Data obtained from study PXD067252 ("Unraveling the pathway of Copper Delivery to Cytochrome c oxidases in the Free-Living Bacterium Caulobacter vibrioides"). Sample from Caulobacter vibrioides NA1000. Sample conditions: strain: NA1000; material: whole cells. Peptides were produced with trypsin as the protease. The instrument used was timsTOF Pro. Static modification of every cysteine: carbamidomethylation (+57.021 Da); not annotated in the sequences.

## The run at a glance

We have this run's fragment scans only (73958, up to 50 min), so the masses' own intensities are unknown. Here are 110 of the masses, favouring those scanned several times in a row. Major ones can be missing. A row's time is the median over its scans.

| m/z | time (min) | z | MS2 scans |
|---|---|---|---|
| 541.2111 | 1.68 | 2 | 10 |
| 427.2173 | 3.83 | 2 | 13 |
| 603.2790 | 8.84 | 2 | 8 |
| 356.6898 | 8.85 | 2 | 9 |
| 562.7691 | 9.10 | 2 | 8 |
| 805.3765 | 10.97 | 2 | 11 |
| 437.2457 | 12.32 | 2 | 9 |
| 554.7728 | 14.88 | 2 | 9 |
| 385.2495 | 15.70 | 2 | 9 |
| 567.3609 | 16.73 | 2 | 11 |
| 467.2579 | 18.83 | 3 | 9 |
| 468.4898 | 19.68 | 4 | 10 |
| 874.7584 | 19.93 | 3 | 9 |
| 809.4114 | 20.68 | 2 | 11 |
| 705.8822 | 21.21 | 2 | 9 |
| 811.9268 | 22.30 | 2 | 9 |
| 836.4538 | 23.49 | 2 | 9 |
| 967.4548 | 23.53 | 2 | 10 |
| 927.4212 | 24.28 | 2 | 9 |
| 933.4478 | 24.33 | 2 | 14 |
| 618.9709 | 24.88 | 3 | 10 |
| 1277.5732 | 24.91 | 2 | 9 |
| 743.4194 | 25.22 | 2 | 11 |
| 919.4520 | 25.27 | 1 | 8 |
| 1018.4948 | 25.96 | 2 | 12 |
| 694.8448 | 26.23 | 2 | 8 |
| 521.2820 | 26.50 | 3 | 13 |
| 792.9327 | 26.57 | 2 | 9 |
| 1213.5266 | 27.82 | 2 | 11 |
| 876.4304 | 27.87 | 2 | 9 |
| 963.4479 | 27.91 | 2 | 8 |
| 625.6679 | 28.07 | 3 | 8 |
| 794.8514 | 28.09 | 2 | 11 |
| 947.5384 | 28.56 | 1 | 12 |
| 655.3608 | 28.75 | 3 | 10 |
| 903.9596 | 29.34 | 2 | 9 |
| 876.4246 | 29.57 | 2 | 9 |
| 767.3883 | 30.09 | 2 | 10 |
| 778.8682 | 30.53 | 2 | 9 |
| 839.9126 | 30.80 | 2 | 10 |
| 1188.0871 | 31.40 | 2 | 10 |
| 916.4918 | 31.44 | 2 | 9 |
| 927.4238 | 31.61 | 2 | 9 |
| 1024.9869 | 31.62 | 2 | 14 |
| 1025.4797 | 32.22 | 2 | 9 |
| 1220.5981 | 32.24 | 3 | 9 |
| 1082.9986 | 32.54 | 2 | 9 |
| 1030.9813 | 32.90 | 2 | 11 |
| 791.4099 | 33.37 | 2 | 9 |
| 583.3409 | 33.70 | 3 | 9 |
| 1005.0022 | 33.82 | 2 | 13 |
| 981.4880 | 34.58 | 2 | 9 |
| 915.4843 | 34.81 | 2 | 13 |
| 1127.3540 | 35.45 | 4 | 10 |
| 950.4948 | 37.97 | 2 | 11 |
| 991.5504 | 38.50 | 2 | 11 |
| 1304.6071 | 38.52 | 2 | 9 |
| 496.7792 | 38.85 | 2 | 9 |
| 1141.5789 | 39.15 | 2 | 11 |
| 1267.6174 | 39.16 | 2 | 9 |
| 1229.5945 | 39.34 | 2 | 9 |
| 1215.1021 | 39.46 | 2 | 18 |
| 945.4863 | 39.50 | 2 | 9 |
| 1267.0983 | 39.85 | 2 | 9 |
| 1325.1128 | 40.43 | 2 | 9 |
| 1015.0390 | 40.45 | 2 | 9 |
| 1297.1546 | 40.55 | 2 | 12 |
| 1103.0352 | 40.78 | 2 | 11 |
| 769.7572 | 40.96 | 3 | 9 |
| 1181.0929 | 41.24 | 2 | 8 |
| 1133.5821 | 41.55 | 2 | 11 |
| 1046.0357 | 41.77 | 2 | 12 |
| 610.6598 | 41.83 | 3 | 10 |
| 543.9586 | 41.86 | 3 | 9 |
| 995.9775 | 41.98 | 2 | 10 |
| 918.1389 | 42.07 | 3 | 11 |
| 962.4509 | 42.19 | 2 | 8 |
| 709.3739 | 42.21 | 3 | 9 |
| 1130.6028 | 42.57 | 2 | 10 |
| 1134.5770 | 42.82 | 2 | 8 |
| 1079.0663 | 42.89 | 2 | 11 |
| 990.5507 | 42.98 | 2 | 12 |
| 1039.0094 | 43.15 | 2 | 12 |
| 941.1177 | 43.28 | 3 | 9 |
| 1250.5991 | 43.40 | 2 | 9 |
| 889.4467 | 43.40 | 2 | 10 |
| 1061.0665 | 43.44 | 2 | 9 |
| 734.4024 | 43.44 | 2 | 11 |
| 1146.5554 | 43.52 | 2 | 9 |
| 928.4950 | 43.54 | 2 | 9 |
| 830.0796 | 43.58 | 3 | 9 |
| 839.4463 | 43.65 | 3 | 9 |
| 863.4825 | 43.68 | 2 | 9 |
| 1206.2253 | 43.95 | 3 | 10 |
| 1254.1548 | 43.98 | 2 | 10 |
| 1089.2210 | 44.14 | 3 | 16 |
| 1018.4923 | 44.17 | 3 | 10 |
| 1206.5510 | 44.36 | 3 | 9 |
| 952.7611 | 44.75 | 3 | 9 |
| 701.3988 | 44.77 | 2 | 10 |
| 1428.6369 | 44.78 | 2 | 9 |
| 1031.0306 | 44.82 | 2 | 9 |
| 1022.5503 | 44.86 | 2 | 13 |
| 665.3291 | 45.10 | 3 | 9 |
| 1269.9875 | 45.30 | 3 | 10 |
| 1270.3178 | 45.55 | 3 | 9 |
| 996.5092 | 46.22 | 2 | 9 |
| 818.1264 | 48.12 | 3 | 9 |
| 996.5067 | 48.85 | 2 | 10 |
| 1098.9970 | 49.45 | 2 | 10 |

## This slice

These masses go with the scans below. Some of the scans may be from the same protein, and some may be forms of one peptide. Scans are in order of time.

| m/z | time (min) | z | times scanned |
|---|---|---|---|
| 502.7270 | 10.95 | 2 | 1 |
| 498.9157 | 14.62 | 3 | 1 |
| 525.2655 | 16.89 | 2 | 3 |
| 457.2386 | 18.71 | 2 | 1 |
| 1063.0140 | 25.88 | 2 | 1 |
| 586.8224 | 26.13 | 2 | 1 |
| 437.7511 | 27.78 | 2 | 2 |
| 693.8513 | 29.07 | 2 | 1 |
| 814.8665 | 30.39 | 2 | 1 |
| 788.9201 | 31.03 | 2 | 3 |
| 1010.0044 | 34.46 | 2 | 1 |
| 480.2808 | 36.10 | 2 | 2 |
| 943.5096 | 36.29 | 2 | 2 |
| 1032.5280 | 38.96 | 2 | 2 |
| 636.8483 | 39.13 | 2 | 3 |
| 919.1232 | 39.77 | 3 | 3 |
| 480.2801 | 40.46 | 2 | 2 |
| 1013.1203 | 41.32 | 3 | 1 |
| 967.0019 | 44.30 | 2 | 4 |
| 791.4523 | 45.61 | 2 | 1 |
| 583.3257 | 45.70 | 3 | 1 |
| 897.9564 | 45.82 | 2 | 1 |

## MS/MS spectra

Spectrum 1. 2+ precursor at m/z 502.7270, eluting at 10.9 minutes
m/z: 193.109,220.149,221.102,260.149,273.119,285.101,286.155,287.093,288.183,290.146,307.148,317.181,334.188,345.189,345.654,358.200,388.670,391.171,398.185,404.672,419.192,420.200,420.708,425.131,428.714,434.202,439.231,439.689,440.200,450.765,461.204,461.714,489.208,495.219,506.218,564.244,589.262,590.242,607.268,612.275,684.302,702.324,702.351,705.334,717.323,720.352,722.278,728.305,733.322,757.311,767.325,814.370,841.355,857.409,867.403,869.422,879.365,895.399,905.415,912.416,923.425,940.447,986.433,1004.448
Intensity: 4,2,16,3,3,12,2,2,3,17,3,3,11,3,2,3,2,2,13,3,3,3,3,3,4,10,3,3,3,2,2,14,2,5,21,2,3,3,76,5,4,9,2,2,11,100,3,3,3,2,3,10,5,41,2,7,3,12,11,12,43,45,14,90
Rank 1: M(+15.99)HLTSEDR
Confidence: very strong
Source protein: Carboxypeptidase G2 (CCNA_01677, A0A0H3C8N3)
Interpreted peaks: b(2)-CH4SO (221.102), y(2)-NH3 (273.119), b(2) (285.101), y(2) (290.146), b(3)-CH4SO (334.188), b(3) (398.185), y(3) (419.192), y(7)-H2O++ (420.200), int. HLTS (439.231), y(4) (506.218), y(5)-H2O (589.262), y(5)-NH3 (590.242), y(5) (607.268), y(6) (720.352), y(7) (857.409), prec (1004.448)

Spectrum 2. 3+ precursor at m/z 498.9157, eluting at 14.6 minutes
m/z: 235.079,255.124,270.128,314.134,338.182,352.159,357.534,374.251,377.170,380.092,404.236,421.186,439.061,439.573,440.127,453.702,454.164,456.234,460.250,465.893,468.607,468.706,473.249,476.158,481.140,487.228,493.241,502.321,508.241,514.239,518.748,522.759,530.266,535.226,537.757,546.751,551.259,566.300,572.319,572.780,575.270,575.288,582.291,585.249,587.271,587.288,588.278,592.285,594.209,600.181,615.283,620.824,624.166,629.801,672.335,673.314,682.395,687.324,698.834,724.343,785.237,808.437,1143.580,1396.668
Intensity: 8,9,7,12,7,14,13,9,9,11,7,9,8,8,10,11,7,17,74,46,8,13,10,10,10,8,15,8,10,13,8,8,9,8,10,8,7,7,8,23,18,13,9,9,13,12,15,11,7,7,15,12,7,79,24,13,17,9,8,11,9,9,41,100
Rank 1: VHDVTRDPN(+0.98)GVER
Confidence: very strong
Source protein: Acetolactate synthase small subunit (CCNA_02186, A0A0H3CBE5)
Interpreted peaks: b(3) (352.159), y(4) (460.250), y(12)+++ (465.893), prec-NH3+++ (493.241), y(9)-NH3++ (514.239), y(9)++ (522.759), b(10)-H2O++ (537.757), b(10)++ (546.751), y(5) (575.270), b(11)-H2O++ (587.288), y(11)++ (629.801), y(6) (672.335), y(10) (1143.580)

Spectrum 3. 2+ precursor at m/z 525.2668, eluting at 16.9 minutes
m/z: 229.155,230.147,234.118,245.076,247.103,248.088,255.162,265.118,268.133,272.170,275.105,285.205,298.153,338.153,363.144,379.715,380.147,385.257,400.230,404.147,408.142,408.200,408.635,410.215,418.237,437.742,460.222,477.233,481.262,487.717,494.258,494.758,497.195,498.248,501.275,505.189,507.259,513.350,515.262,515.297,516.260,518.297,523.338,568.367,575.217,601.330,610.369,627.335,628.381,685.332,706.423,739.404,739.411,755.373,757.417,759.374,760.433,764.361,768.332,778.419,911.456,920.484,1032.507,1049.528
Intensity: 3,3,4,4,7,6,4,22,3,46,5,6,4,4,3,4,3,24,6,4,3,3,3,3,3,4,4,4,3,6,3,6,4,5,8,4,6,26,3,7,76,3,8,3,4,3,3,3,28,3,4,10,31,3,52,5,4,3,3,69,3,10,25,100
Rank 1: EYEDKRPL
Confidence: very strong
Source protein: Glutathione S-transferase (CCNA_01376, A0A0H3C976)
Interpreted peaks: y(2) (229.155), a(2) (265.118), b(2)-H2O (275.105), y(3) (385.257), int. DKR (400.230), b(3)-H2O (404.147), int. YED (408.142), y(4) (513.350), prec-H2O++ (516.260), y(5)-H2O (610.369), y(5) (628.381), y(6)-H2O (739.411), y(6) (757.417), y(7) (920.484), prec (1049.528)

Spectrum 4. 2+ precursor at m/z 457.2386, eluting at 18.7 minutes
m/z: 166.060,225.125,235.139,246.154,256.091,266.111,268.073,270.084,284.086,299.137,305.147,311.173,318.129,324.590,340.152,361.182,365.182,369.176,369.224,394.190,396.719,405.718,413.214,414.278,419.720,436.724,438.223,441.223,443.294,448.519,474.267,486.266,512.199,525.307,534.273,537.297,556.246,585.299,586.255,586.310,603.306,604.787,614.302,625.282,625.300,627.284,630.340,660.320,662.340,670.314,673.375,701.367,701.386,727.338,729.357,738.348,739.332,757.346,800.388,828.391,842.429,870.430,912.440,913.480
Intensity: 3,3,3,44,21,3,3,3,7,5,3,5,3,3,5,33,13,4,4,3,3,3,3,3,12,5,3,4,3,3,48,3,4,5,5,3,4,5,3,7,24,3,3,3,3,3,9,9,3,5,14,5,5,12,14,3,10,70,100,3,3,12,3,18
Rank 1: LAS(-18.01)GEIDAR
Confidence: strong
Source protein: Carboxypeptidase G2 (CCNA_01677, A0A0H3C8N3)
Interpreted peaks: y(2) (246.154), int. S(-18.01)GE (256.091), b(4) (311.173), y(3) (361.182), y(7)++ (365.182), int. S(-18.01)GEI (369.176), y(4) (474.267), y(5)-H2O (585.299), y(5) (603.306), y(6) (660.320), y(7) (729.357), y(8) (800.388)

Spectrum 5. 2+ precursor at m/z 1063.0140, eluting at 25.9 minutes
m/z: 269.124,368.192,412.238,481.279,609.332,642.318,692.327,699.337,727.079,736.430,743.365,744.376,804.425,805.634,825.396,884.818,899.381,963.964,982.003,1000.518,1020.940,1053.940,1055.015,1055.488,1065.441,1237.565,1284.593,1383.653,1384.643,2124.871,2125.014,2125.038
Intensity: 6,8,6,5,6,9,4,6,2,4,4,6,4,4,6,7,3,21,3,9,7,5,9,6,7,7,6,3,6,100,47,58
Rank 1: AQPAIQDASQDSAVTPSPADR
Confidence: strong
Source protein: histidine kinase (CCNA_01115, A0A0H3C8P1)
Interpreted peaks: b(4) (368.192), b(5) (481.279), b(6) (609.332), y(6) (642.318), y(14)-H2O++ (692.327), y(7) (743.365), y(14)-H2O (1383.653), prec (2125.014)

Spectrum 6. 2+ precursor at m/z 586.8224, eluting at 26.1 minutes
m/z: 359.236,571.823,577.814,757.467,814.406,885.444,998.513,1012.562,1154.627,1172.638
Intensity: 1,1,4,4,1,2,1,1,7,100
Rank 1: GSGVDRLEALR
Confidence: strong
Source protein: Acetolactate synthase small subunit (CCNA_02186, A0A0H3CBE5)
Interpreted peaks: y(3) (359.236), prec-H2O++ (577.814), y(6) (757.467), b(8) (814.406), b(9) (885.444), b(10) (998.513), prec (1172.638)

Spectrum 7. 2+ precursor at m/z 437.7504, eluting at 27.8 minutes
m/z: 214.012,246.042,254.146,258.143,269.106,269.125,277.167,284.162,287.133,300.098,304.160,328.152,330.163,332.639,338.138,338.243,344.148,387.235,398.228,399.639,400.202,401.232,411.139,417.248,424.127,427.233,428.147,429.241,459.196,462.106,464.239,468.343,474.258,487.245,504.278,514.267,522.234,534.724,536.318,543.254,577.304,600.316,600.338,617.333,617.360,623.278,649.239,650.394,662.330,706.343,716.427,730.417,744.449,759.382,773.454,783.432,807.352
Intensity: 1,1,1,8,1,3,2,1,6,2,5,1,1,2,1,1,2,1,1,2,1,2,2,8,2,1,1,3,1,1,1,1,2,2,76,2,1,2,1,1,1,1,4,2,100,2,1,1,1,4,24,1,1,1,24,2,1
Rank 1: TGVLSIER
Confidence: very strong
Source protein: Acetolactate synthase small subunit (CCNA_02186, A0A0H3CBE5)
Interpreted peaks: b(3) (258.143), y(2)-NH3 (287.133), y(2) (304.160), int. SIE (330.163), y(7)++ (387.235), y(3) (417.248), prec-NH3++ (429.241), y(4)-NH3 (487.245), y(4) (504.278), y(5)-NH3 (600.338), y(5) (617.360), y(6) (716.427), y(7) (773.454)

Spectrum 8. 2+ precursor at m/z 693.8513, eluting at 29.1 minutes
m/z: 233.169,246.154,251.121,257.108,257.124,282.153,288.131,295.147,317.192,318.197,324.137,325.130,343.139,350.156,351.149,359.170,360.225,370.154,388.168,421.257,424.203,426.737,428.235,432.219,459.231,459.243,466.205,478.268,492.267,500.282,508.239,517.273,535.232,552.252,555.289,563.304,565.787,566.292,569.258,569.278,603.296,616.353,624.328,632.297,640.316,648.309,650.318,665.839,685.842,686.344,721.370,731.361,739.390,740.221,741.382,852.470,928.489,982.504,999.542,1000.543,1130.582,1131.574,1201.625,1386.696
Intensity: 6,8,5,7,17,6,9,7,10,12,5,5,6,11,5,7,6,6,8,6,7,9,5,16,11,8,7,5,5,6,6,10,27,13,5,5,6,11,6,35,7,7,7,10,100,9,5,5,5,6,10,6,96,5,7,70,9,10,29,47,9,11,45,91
Rank 1: GQAMFIVAHDAAR
Confidence: very strong
Source protein: FecR family protein (CCNA_02791, A0A0H3CBH1)
Interpreted peaks: y(2) (246.154), b(3) (257.124), y(3) (317.192), int. FIV (360.225), b(4)-H2O (370.154), b(4) (388.168), int. IVAH (421.257), y(8)++ (426.737), y(4) (432.219), y(9)++ (500.282), b(5) (535.232), y(5)-NH3 (552.252), y(10)++ (565.787), y(5) (569.278), y(6) (640.316), b(6) (648.309), y(7)-H2O (721.370), y(7) (739.390), y(8) (852.470), y(9)-NH3 (982.504), y(9) (999.542), y(10) (1130.582), y(11) (1201.625), prec (1386.696)

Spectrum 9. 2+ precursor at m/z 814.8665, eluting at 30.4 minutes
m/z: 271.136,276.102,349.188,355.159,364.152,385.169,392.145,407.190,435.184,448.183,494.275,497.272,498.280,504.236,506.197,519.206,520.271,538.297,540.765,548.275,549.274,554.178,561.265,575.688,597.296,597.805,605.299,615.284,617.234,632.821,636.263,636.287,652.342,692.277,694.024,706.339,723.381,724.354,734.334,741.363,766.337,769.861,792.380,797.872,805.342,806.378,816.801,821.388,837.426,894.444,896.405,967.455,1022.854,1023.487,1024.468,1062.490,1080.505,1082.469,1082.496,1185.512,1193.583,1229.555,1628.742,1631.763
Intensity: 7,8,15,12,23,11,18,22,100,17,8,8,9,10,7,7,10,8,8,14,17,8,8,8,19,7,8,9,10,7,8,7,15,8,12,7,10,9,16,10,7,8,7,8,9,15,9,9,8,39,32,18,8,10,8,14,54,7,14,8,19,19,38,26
Rank 1: VNGEFDAGDTETFAR
Confidence: strong
Source protein: FecR family protein (CCNA_02791, A0A0H3CBH1)
Interpreted peaks: b(3) (271.136), y(4) (494.275), y(5)-H2O (605.299), y(11)++ (615.284), y(6)-H2O (706.339), y(6) (724.354), y(7)-H2O (821.388), y(8) (896.405), y(9) (967.455), y(10) (1082.469), y(11) (1229.555)
Probable co-eluting peptide: AEYAIGEGNANYSIR [z=2] - b(3) (364.152), b(4) (435.184), y(4) (538.297), b(5) (548.275), y(5) (652.342), y(6) (723.381), b(7) (734.334), y(7) (837.426), y(8) (894.444), y(9) (1023.487), y(10) (1080.505)

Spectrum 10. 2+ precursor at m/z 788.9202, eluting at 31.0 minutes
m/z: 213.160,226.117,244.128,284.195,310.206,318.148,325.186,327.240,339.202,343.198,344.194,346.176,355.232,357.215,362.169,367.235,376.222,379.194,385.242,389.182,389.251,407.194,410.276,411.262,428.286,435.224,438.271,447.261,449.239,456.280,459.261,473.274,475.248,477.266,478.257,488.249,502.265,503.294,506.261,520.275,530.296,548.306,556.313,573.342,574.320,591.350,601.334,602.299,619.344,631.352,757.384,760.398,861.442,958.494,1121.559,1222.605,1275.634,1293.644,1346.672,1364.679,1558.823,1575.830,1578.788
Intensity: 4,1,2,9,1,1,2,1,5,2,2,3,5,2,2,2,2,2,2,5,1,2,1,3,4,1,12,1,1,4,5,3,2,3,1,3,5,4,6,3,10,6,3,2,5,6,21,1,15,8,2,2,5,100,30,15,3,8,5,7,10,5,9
Rank 1: VLAATYPTEGANTLR
Confidence: very strong
Source protein: 5-methylcytosine-specific restriction enzyme MRR (CCNA_00658, A0A0H3C4A5)
Interpreted peaks: b(2) (213.160), int. AAT-H2O (226.117), int. AAT (244.128), b(3) (284.195), a(4) (327.240), b(4) (355.232), int. LAAT (357.215), int. TYP (362.169), y(3) (389.251), int. AATY (407.194), a(5) (428.286), b(5)-H2O (438.271), b(5) (456.280), y(4) (503.294), a(6) (591.350), b(6)-H2O (601.334), b(6) (619.344), y(6) (631.352), y(7) (760.398), y(8) (861.442), y(9) (958.494), y(10) (1121.559), y(11) (1222.605), y(12)-H2O (1275.634), y(12) (1293.644), y(13)-H2O (1346.672), y(13) (1364.679)

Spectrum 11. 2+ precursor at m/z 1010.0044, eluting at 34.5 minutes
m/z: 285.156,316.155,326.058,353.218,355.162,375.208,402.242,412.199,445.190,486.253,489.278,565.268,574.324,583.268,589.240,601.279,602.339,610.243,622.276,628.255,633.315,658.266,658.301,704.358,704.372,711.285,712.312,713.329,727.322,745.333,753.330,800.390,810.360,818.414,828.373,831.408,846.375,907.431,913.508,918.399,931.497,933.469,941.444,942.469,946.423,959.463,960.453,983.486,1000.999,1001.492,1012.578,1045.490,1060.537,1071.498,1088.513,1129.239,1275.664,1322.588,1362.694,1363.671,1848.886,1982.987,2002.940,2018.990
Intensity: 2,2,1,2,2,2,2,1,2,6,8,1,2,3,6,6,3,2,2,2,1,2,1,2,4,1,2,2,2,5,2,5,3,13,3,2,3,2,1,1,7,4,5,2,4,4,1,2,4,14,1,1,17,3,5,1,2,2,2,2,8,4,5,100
Rank 1: AVSLDDGSTIELNTNSQVR
Confidence: very strong
Source protein: FecR family protein (CCNA_02791, A0A0H3CBH1)
Interpreted peaks: b(4)-H2O (353.218), y(3) (402.242), b(5) (486.253), y(4) (489.278), b(6)-H2O (583.268), b(6) (601.279), b(7) (658.301), y(6) (704.372), b(8)-H2O (727.322), b(8) (745.333), y(7)-H2O (800.390), y(7) (818.414), b(9)-H2O (828.373), b(9) (846.375), y(8) (931.497), b(10)-H2O (941.444), b(10) (959.463), prec-H2O++ (1000.999), prec-NH3++ (1001.492), y(9) (1060.537), b(11) (1088.513), y(17) (1848.886), prec (2018.990)

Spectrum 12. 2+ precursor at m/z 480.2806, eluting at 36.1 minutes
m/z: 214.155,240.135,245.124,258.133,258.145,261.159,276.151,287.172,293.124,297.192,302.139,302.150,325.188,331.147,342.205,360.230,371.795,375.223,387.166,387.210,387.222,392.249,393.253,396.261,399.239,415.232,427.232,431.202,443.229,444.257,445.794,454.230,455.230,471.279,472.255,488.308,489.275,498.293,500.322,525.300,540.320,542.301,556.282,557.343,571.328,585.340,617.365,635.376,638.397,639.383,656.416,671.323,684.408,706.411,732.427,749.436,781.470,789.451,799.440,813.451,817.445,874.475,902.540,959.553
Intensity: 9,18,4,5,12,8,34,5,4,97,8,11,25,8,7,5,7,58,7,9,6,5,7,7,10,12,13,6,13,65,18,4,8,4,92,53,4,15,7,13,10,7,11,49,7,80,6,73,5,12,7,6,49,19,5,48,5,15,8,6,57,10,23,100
Rank 1: GMAVLLDLK
Confidence: moderate
Source protein: FecR family protein (CCNA_02791, A0A0H3CBH1), if the peptide is right
Interpreted peaks: int. MAV (302.150), int. LLD (342.205), y(3) (375.223), prec-H2O++ (471.279), b(5) (472.255), y(4) (488.308), a(6) (557.343), b(6) (585.340), b(8) (813.451), y(8) (902.540), prec (959.553)

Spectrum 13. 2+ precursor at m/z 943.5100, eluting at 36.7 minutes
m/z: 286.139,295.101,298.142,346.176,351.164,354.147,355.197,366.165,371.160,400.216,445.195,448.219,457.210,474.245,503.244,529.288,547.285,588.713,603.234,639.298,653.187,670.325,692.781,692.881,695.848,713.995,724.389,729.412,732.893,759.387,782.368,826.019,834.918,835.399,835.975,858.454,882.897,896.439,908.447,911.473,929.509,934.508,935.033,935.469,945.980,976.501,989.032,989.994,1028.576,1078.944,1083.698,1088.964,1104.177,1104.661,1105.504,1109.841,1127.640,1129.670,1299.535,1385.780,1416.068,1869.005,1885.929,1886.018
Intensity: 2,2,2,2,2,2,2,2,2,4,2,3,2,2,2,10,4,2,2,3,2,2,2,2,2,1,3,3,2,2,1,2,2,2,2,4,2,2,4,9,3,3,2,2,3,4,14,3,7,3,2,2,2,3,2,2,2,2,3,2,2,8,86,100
Rank 1: ESTALKEVVAEQALEIR
Confidence: strong
Source protein: Transposase (CCNA_00661, A0A0H3C6B3)
Interpreted peaks: b(4)-H2O (371.160), y(3)-NH3 (400.216), y(12)++ (692.881), y(6) (729.412), b(7) (759.387), b(8) (858.454), y(8) (929.509), prec-H2O++ (934.508), b(10) (1028.576), y(10) (1127.640), prec (1886.018)

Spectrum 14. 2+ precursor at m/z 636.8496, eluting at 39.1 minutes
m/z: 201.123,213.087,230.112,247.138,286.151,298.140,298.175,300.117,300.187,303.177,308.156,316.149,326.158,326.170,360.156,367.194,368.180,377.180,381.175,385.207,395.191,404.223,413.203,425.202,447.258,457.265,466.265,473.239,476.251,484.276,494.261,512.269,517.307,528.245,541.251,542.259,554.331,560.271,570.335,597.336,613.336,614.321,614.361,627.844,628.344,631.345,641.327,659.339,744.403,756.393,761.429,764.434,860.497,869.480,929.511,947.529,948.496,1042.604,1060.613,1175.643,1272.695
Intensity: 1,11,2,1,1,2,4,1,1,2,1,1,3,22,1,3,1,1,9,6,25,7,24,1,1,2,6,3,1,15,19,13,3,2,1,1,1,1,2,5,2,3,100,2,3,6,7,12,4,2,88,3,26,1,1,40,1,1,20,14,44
Rank 1: PDLSVFPITQR
Confidence: very strong
Source protein: Glutathione S-transferase (CCNA_01376, A0A0H3C976)
Interpreted peaks: int. LS (201.123), b(2) (213.087), int. TQ (230.112), y(2)-NH3 (286.151), int. DLS-H2O (298.140), a(3) (298.175), y(2) (303.177), int. DLS (316.149), b(3) (326.170), a(4) (385.207), b(4)-H2O (395.191), y(3) (404.223), b(4) (413.203), int. LSVF (447.258), a(5) (484.276), b(5)-H2O (494.261), b(5) (512.269), y(4) (517.307), y(5)-NH3 (597.336), y(5) (614.361), prec-H2O++ (627.844), prec-H2O++ isotope (628.344), a(6) (631.345), b(6)-H2O (641.327), b(6) (659.339), y(6)-NH3 (744.403), b(7) (756.393), y(6) (761.429), y(7) (860.497), b(8) (869.480), y(8)-H2O (929.511), y(8) (947.529), y(9)-H2O (1042.604), y(9) (1060.613), y(10) (1175.643), prec (1272.695)

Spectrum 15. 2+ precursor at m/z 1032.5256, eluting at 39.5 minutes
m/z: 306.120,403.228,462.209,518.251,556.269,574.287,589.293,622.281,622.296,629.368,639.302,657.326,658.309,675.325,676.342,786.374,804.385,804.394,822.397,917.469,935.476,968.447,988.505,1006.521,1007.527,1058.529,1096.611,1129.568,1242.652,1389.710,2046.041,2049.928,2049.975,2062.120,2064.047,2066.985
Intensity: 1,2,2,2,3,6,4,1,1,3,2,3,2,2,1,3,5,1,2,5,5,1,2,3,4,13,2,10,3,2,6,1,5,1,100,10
Rank 1: (-17.03)-QGHVGLTYEPALADGALAAAR
Confidence: strong
Source protein: Carboxypeptidase G2 (CCNA_01677, A0A0H3C8N3)
Interpreted peaks: b(3) (306.120), b(5) (462.209), y(7) (629.368), b(7) (676.342), b(9) (968.447), y(12) (1096.611), prec (2064.047)

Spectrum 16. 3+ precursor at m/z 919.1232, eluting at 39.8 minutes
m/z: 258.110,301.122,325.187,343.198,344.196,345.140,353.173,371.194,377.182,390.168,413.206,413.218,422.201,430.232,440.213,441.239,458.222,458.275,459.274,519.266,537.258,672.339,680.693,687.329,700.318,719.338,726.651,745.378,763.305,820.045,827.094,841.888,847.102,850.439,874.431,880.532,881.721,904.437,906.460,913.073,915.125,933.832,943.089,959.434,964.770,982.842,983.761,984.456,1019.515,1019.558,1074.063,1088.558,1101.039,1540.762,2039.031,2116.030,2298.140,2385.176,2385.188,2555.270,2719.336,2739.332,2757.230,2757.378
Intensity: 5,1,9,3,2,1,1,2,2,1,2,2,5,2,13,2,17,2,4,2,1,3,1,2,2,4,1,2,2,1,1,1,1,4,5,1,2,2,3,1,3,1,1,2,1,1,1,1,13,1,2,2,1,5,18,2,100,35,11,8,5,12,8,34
Rank 1: EAGLSPYPELSAPAHFTIESAEPSVR
Confidence: strong
Source protein: LacI-family transcriptional regulator SucR (CCNA_01195, A0A0H3C7J3)
Interpreted peaks: b(3) (258.110), a(4) (343.198), y(3)-NH3 (344.196), b(4) (371.194), int. YPE (390.168), int. EPSV (413.206), a(5) (430.232), b(5)-H2O (440.213), y(4)-NH3 (441.239), b(5) (458.222), y(4) (458.275), b(6)-H2O (537.258), b(7)-H2O (700.318), y(7) (745.378), y(8) (874.431), y(17)++ (906.460), y(19)++ (1019.515), y(10) (1088.558), y(20)++ (1101.039), y(14) (1540.762), y(21) (2298.140), y(22) (2385.176), y(24) (2555.270)

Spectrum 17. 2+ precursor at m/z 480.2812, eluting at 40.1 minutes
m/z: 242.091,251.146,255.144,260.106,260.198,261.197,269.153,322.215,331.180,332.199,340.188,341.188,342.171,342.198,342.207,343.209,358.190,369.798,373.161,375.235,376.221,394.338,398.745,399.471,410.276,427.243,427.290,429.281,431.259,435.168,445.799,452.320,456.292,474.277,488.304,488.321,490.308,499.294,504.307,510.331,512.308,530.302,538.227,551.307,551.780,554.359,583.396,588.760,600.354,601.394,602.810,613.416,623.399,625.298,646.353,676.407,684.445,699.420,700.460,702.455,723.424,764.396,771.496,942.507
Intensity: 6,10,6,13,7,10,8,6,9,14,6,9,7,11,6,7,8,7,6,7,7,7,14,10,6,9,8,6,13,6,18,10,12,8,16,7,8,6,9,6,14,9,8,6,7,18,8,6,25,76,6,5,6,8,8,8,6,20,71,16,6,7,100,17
Rank 1: GMAVLLDLK
Confidence: very strong
Source protein: FecR family protein (CCNA_02791, A0A0H3CBH1)
Interpreted peaks: b(3)-H2O (242.091), b(3) (260.106), y(2) (260.198), y(3)-NH3 (358.190), y(4) (488.304), y(5) (601.394), y(6) (700.460), y(7) (771.496)

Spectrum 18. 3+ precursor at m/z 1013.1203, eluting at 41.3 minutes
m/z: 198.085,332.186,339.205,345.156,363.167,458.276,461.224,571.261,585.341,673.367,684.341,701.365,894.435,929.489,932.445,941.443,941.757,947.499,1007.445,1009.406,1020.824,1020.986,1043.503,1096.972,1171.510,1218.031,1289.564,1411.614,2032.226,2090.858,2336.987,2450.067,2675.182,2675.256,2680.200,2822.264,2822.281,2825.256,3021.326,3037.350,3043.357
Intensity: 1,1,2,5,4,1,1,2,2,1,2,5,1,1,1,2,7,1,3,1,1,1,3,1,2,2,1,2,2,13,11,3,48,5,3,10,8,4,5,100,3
Rank 1: NTFPQIFVGEQHIGGCDDMMALEDQGK
Confidence: weak
Source protein: Glutaredoxin (CCNA_00872, A0A0H3C4T7), if the peptide is right
Interpreted peaks: b(2)-H2O (198.085), int. PQI (339.205), b(3)-H2O (345.156), b(3) (363.167), b(5)-NH3 (571.261), int. PQIFV (585.341), a(6) (673.367), b(6)-NH3 (684.341), b(6) (701.365), b(8)-H2O (929.489), b(8) (947.499), prec-NH3+++ (1007.445), y(23)++ (1289.564), y(25)++ (1411.614), y(19) (2090.858), y(21) (2336.987), y(22) (2450.067), y(24) (2675.182), y(25) (2822.264), prec (3037.350)

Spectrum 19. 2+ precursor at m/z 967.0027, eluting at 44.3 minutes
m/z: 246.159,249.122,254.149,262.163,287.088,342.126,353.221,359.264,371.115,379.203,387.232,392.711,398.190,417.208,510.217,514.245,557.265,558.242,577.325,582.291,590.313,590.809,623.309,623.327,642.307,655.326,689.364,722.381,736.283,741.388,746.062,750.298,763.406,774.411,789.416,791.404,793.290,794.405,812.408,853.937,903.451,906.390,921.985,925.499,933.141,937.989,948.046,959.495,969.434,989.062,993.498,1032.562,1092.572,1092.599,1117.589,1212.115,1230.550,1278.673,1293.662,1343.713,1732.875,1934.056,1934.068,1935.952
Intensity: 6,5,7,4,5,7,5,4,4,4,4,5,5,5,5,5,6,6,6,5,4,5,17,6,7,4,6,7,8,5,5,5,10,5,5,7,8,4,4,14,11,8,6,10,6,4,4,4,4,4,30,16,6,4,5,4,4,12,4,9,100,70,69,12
Rank 1: TVPDEISVVGFDDISLAR
Confidence: strong
Source protein: LacI-family transcriptional regulator SucR (CCNA_01195, A0A0H3C7J3)
Interpreted peaks: y(2) (246.159), b(6) (655.326), y(7) (789.416), y(9) (993.498), y(10) (1092.572), y(12) (1278.673), y(16) (1732.875)

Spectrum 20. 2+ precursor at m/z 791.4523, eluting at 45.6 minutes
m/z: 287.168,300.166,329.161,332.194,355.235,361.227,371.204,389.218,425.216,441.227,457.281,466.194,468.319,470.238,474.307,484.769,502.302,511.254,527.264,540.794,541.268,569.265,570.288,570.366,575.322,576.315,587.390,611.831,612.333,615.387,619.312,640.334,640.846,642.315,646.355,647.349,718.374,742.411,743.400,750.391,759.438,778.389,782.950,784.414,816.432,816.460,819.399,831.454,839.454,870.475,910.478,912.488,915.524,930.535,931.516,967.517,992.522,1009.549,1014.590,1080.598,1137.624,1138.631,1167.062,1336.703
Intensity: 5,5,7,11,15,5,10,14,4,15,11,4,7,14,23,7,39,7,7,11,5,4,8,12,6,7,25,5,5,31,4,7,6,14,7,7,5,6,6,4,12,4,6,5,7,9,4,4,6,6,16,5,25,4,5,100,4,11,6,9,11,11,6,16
Rank 1: IAFLGLPGAPEVELR
Confidence: strong
Source protein: LacI-family transcriptional regulator SucR (CCNA_01195, A0A0H3C7J3)
Interpreted peaks: b(3) (332.194), int. AFLG (389.218), a(5) (474.307), b(5) (502.302), a(6) (587.390), b(6) (615.387), y(6) (742.411), prec-NH3++ (782.950), y(8) (870.475), y(9) (967.517), y(10) (1080.598), y(11) (1137.624), y(11) isotope (1138.631)

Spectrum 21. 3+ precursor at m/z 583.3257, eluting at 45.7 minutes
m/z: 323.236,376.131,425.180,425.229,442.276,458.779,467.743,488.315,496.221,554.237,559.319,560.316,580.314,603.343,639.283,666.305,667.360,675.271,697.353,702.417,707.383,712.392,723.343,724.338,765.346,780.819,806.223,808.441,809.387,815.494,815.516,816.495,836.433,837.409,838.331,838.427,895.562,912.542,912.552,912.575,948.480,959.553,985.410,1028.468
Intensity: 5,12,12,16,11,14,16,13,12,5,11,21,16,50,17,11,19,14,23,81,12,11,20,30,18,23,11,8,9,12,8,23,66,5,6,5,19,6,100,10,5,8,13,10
Rank 1: THEGAGLGLPIVDLLSR
Confidence: very strong
Source protein: histidine kinase (CCNA_01115, A0A0H3C8P1)
Interpreted peaks: b(4) (425.180), y(4) (488.315), b(5) (496.221), y(5) (603.343), y(6) (702.417), b(8) (723.343), y(7) (815.494), b(9) (836.433), y(8) (912.552)

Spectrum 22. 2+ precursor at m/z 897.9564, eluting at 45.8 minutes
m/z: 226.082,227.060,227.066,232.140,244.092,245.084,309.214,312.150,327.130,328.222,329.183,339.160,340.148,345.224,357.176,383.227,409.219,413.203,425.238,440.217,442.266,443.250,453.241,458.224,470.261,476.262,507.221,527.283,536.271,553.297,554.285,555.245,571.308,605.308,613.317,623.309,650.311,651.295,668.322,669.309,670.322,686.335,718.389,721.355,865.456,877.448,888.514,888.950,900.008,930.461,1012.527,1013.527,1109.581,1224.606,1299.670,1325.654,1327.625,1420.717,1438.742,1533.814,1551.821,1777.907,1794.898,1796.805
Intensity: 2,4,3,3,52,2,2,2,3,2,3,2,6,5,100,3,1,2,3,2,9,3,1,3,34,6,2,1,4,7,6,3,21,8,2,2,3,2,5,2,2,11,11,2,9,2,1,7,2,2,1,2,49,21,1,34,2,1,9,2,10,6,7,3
Rank 1: DQLITDPFFLEMIGR
Confidence: very strong
Source protein: LacI-family transcriptional regulator SucR (CCNA_01195, A0A0H3C7J3)
Interpreted peaks: b(2)-H2O (226.082), b(2)-NH3 (227.066), y(2) (232.140), b(2) (244.092), int. LIT (328.222), a(3) (329.183), b(3)-NH3 (340.148), y(3) (345.224), b(3) (357.176), a(4) (442.266), int. LITD (443.250), b(4) (470.261), y(4) (476.262), int. DPFF (507.221), b(5)-H2O (553.297), b(5)-NH3 (554.285), b(5) (571.308), y(5) (605.308), b(6)-H2O (668.322), b(6)-NH3 (669.309), b(6) (686.335), y(6) (718.389), y(7) (865.456), prec-H2O++ (888.950), b(8) (930.461), y(8) (1012.527), y(9) (1109.581), y(10) (1224.606), y(11) (1325.654), y(12)-H2O (1420.717), y(12) (1438.742), y(13)-H2O (1533.814), y(13) (1551.821), prec (1794.898)

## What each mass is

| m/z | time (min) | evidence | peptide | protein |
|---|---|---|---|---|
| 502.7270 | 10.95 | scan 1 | M(+15.99)HLTSEDR | Carboxypeptidase G2 (A0A0H3C8N3) |
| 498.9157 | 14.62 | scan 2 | VHDVTRDPN(+0.98)GVER | Acetolactate synthase small subunit (A0A0H3CBE5) |
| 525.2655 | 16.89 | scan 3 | EYEDKRPL | Glutathione S-transferase (A0A0H3C976) |
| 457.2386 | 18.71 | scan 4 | LAS(-18.01)GEIDAR | Carboxypeptidase G2 (A0A0H3C8N3) |
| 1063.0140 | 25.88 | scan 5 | AQPAIQDASQDSAVTPSPADR | histidine kinase (A0A0H3C8P1) |
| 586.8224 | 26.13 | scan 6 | GSGVDRLEALR | Acetolactate synthase small subunit (A0A0H3CBE5) |
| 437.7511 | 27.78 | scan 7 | TGVLSIER | Acetolactate synthase small subunit (A0A0H3CBE5) |
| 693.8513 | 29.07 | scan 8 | GQAMFIVAHDAAR | FecR family protein (A0A0H3CBH1) |
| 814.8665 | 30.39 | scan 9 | VNGEFDAGDTETFAR | FecR family protein (A0A0H3CBH1) |
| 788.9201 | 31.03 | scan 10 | VLAATYPTEGANTLR | 5-methylcytosine-specific restriction enzyme MRR (A0A0H3C4A5) |
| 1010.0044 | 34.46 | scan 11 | AVSLDDGSTIELNTNSQVR | FecR family protein (A0A0H3CBH1) |
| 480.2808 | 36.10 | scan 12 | GMAVLLDLK (uncertain) | FecR family protein (A0A0H3CBH1), if the peptide is right |
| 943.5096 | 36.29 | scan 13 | ESTALKEVVAEQALEIR | Transposase (A0A0H3C6B3) |
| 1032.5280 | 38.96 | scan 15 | (-17.03)-QGHVGLTYEPALADGALAAAR | Carboxypeptidase G2 (A0A0H3C8N3) |
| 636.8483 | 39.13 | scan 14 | PDLSVFPITQR | Glutathione S-transferase (A0A0H3C976) |
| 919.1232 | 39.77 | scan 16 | EAGLSPYPELSAPAHFTIESAEPSVR | LacI-family transcriptional regulator SucR (A0A0H3C7J3) |
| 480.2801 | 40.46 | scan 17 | GMAVLLDLK | FecR family protein (A0A0H3CBH1) |
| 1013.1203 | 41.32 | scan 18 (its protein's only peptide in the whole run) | NTFPQIFVGEQHIGGCDDMMALEDQGK (uncertain) | Glutaredoxin (A0A0H3C4T7), if the peptide is right (rests on one peptide) |
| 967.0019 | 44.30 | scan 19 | TVPDEISVVGFDDISLAR | LacI-family transcriptional regulator SucR (A0A0H3C7J3) |
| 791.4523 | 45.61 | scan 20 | IAFLGLPGAPEVELR | LacI-family transcriptional regulator SucR (A0A0H3C7J3) |
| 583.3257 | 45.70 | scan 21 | THEGAGLGLPIVDLLSR | histidine kinase (A0A0H3C8P1) |
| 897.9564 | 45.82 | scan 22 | DQLITDPFFLEMIGR | LacI-family transcriptional regulator SucR (A0A0H3C7J3) |

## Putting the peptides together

- Scans 1, 4 and 15: 3 peptides of Carboxypeptidase G2 (CCNA_01677, A0A0H3C8N3). These scans cover residues 1-8, 182-202 and 397-405 of its 414 residues.
- Scans 2, 6 and 7: 3 peptides of Acetolactate synthase small subunit (CCNA_02186, A0A0H3CBE5). These scans cover residues 96-108, 117-127 and 173-180 of its 185 residues.
- Scans 3 and 14: 2 peptides of Glutathione S-transferase (CCNA_01376, A0A0H3C976). These scans cover residues 2-12 and 143-150 of its 234 residues.
- Scans 5 and 21: 2 peptides of histidine kinase (CCNA_01115, A0A0H3C8P1). These scans cover residues 2-22 and 222-238 of its 263 residues.
- Scans 8, 9, 11 and 17: 4 peptides of FecR family protein (CCNA_02791, A0A0H3CBH1). These scans cover residues 146-164, 179-191 and 317-340 of its 357 residues. Scan 12 may belong here too.
- Scans 16, 19, 20 and 22: 4 peptides of LacI-family transcriptional regulator SucR (CCNA_01195, A0A0H3C7J3). These scans cover residues 84-98, 195-209, 219-244 and 277-294 of its 341 residues.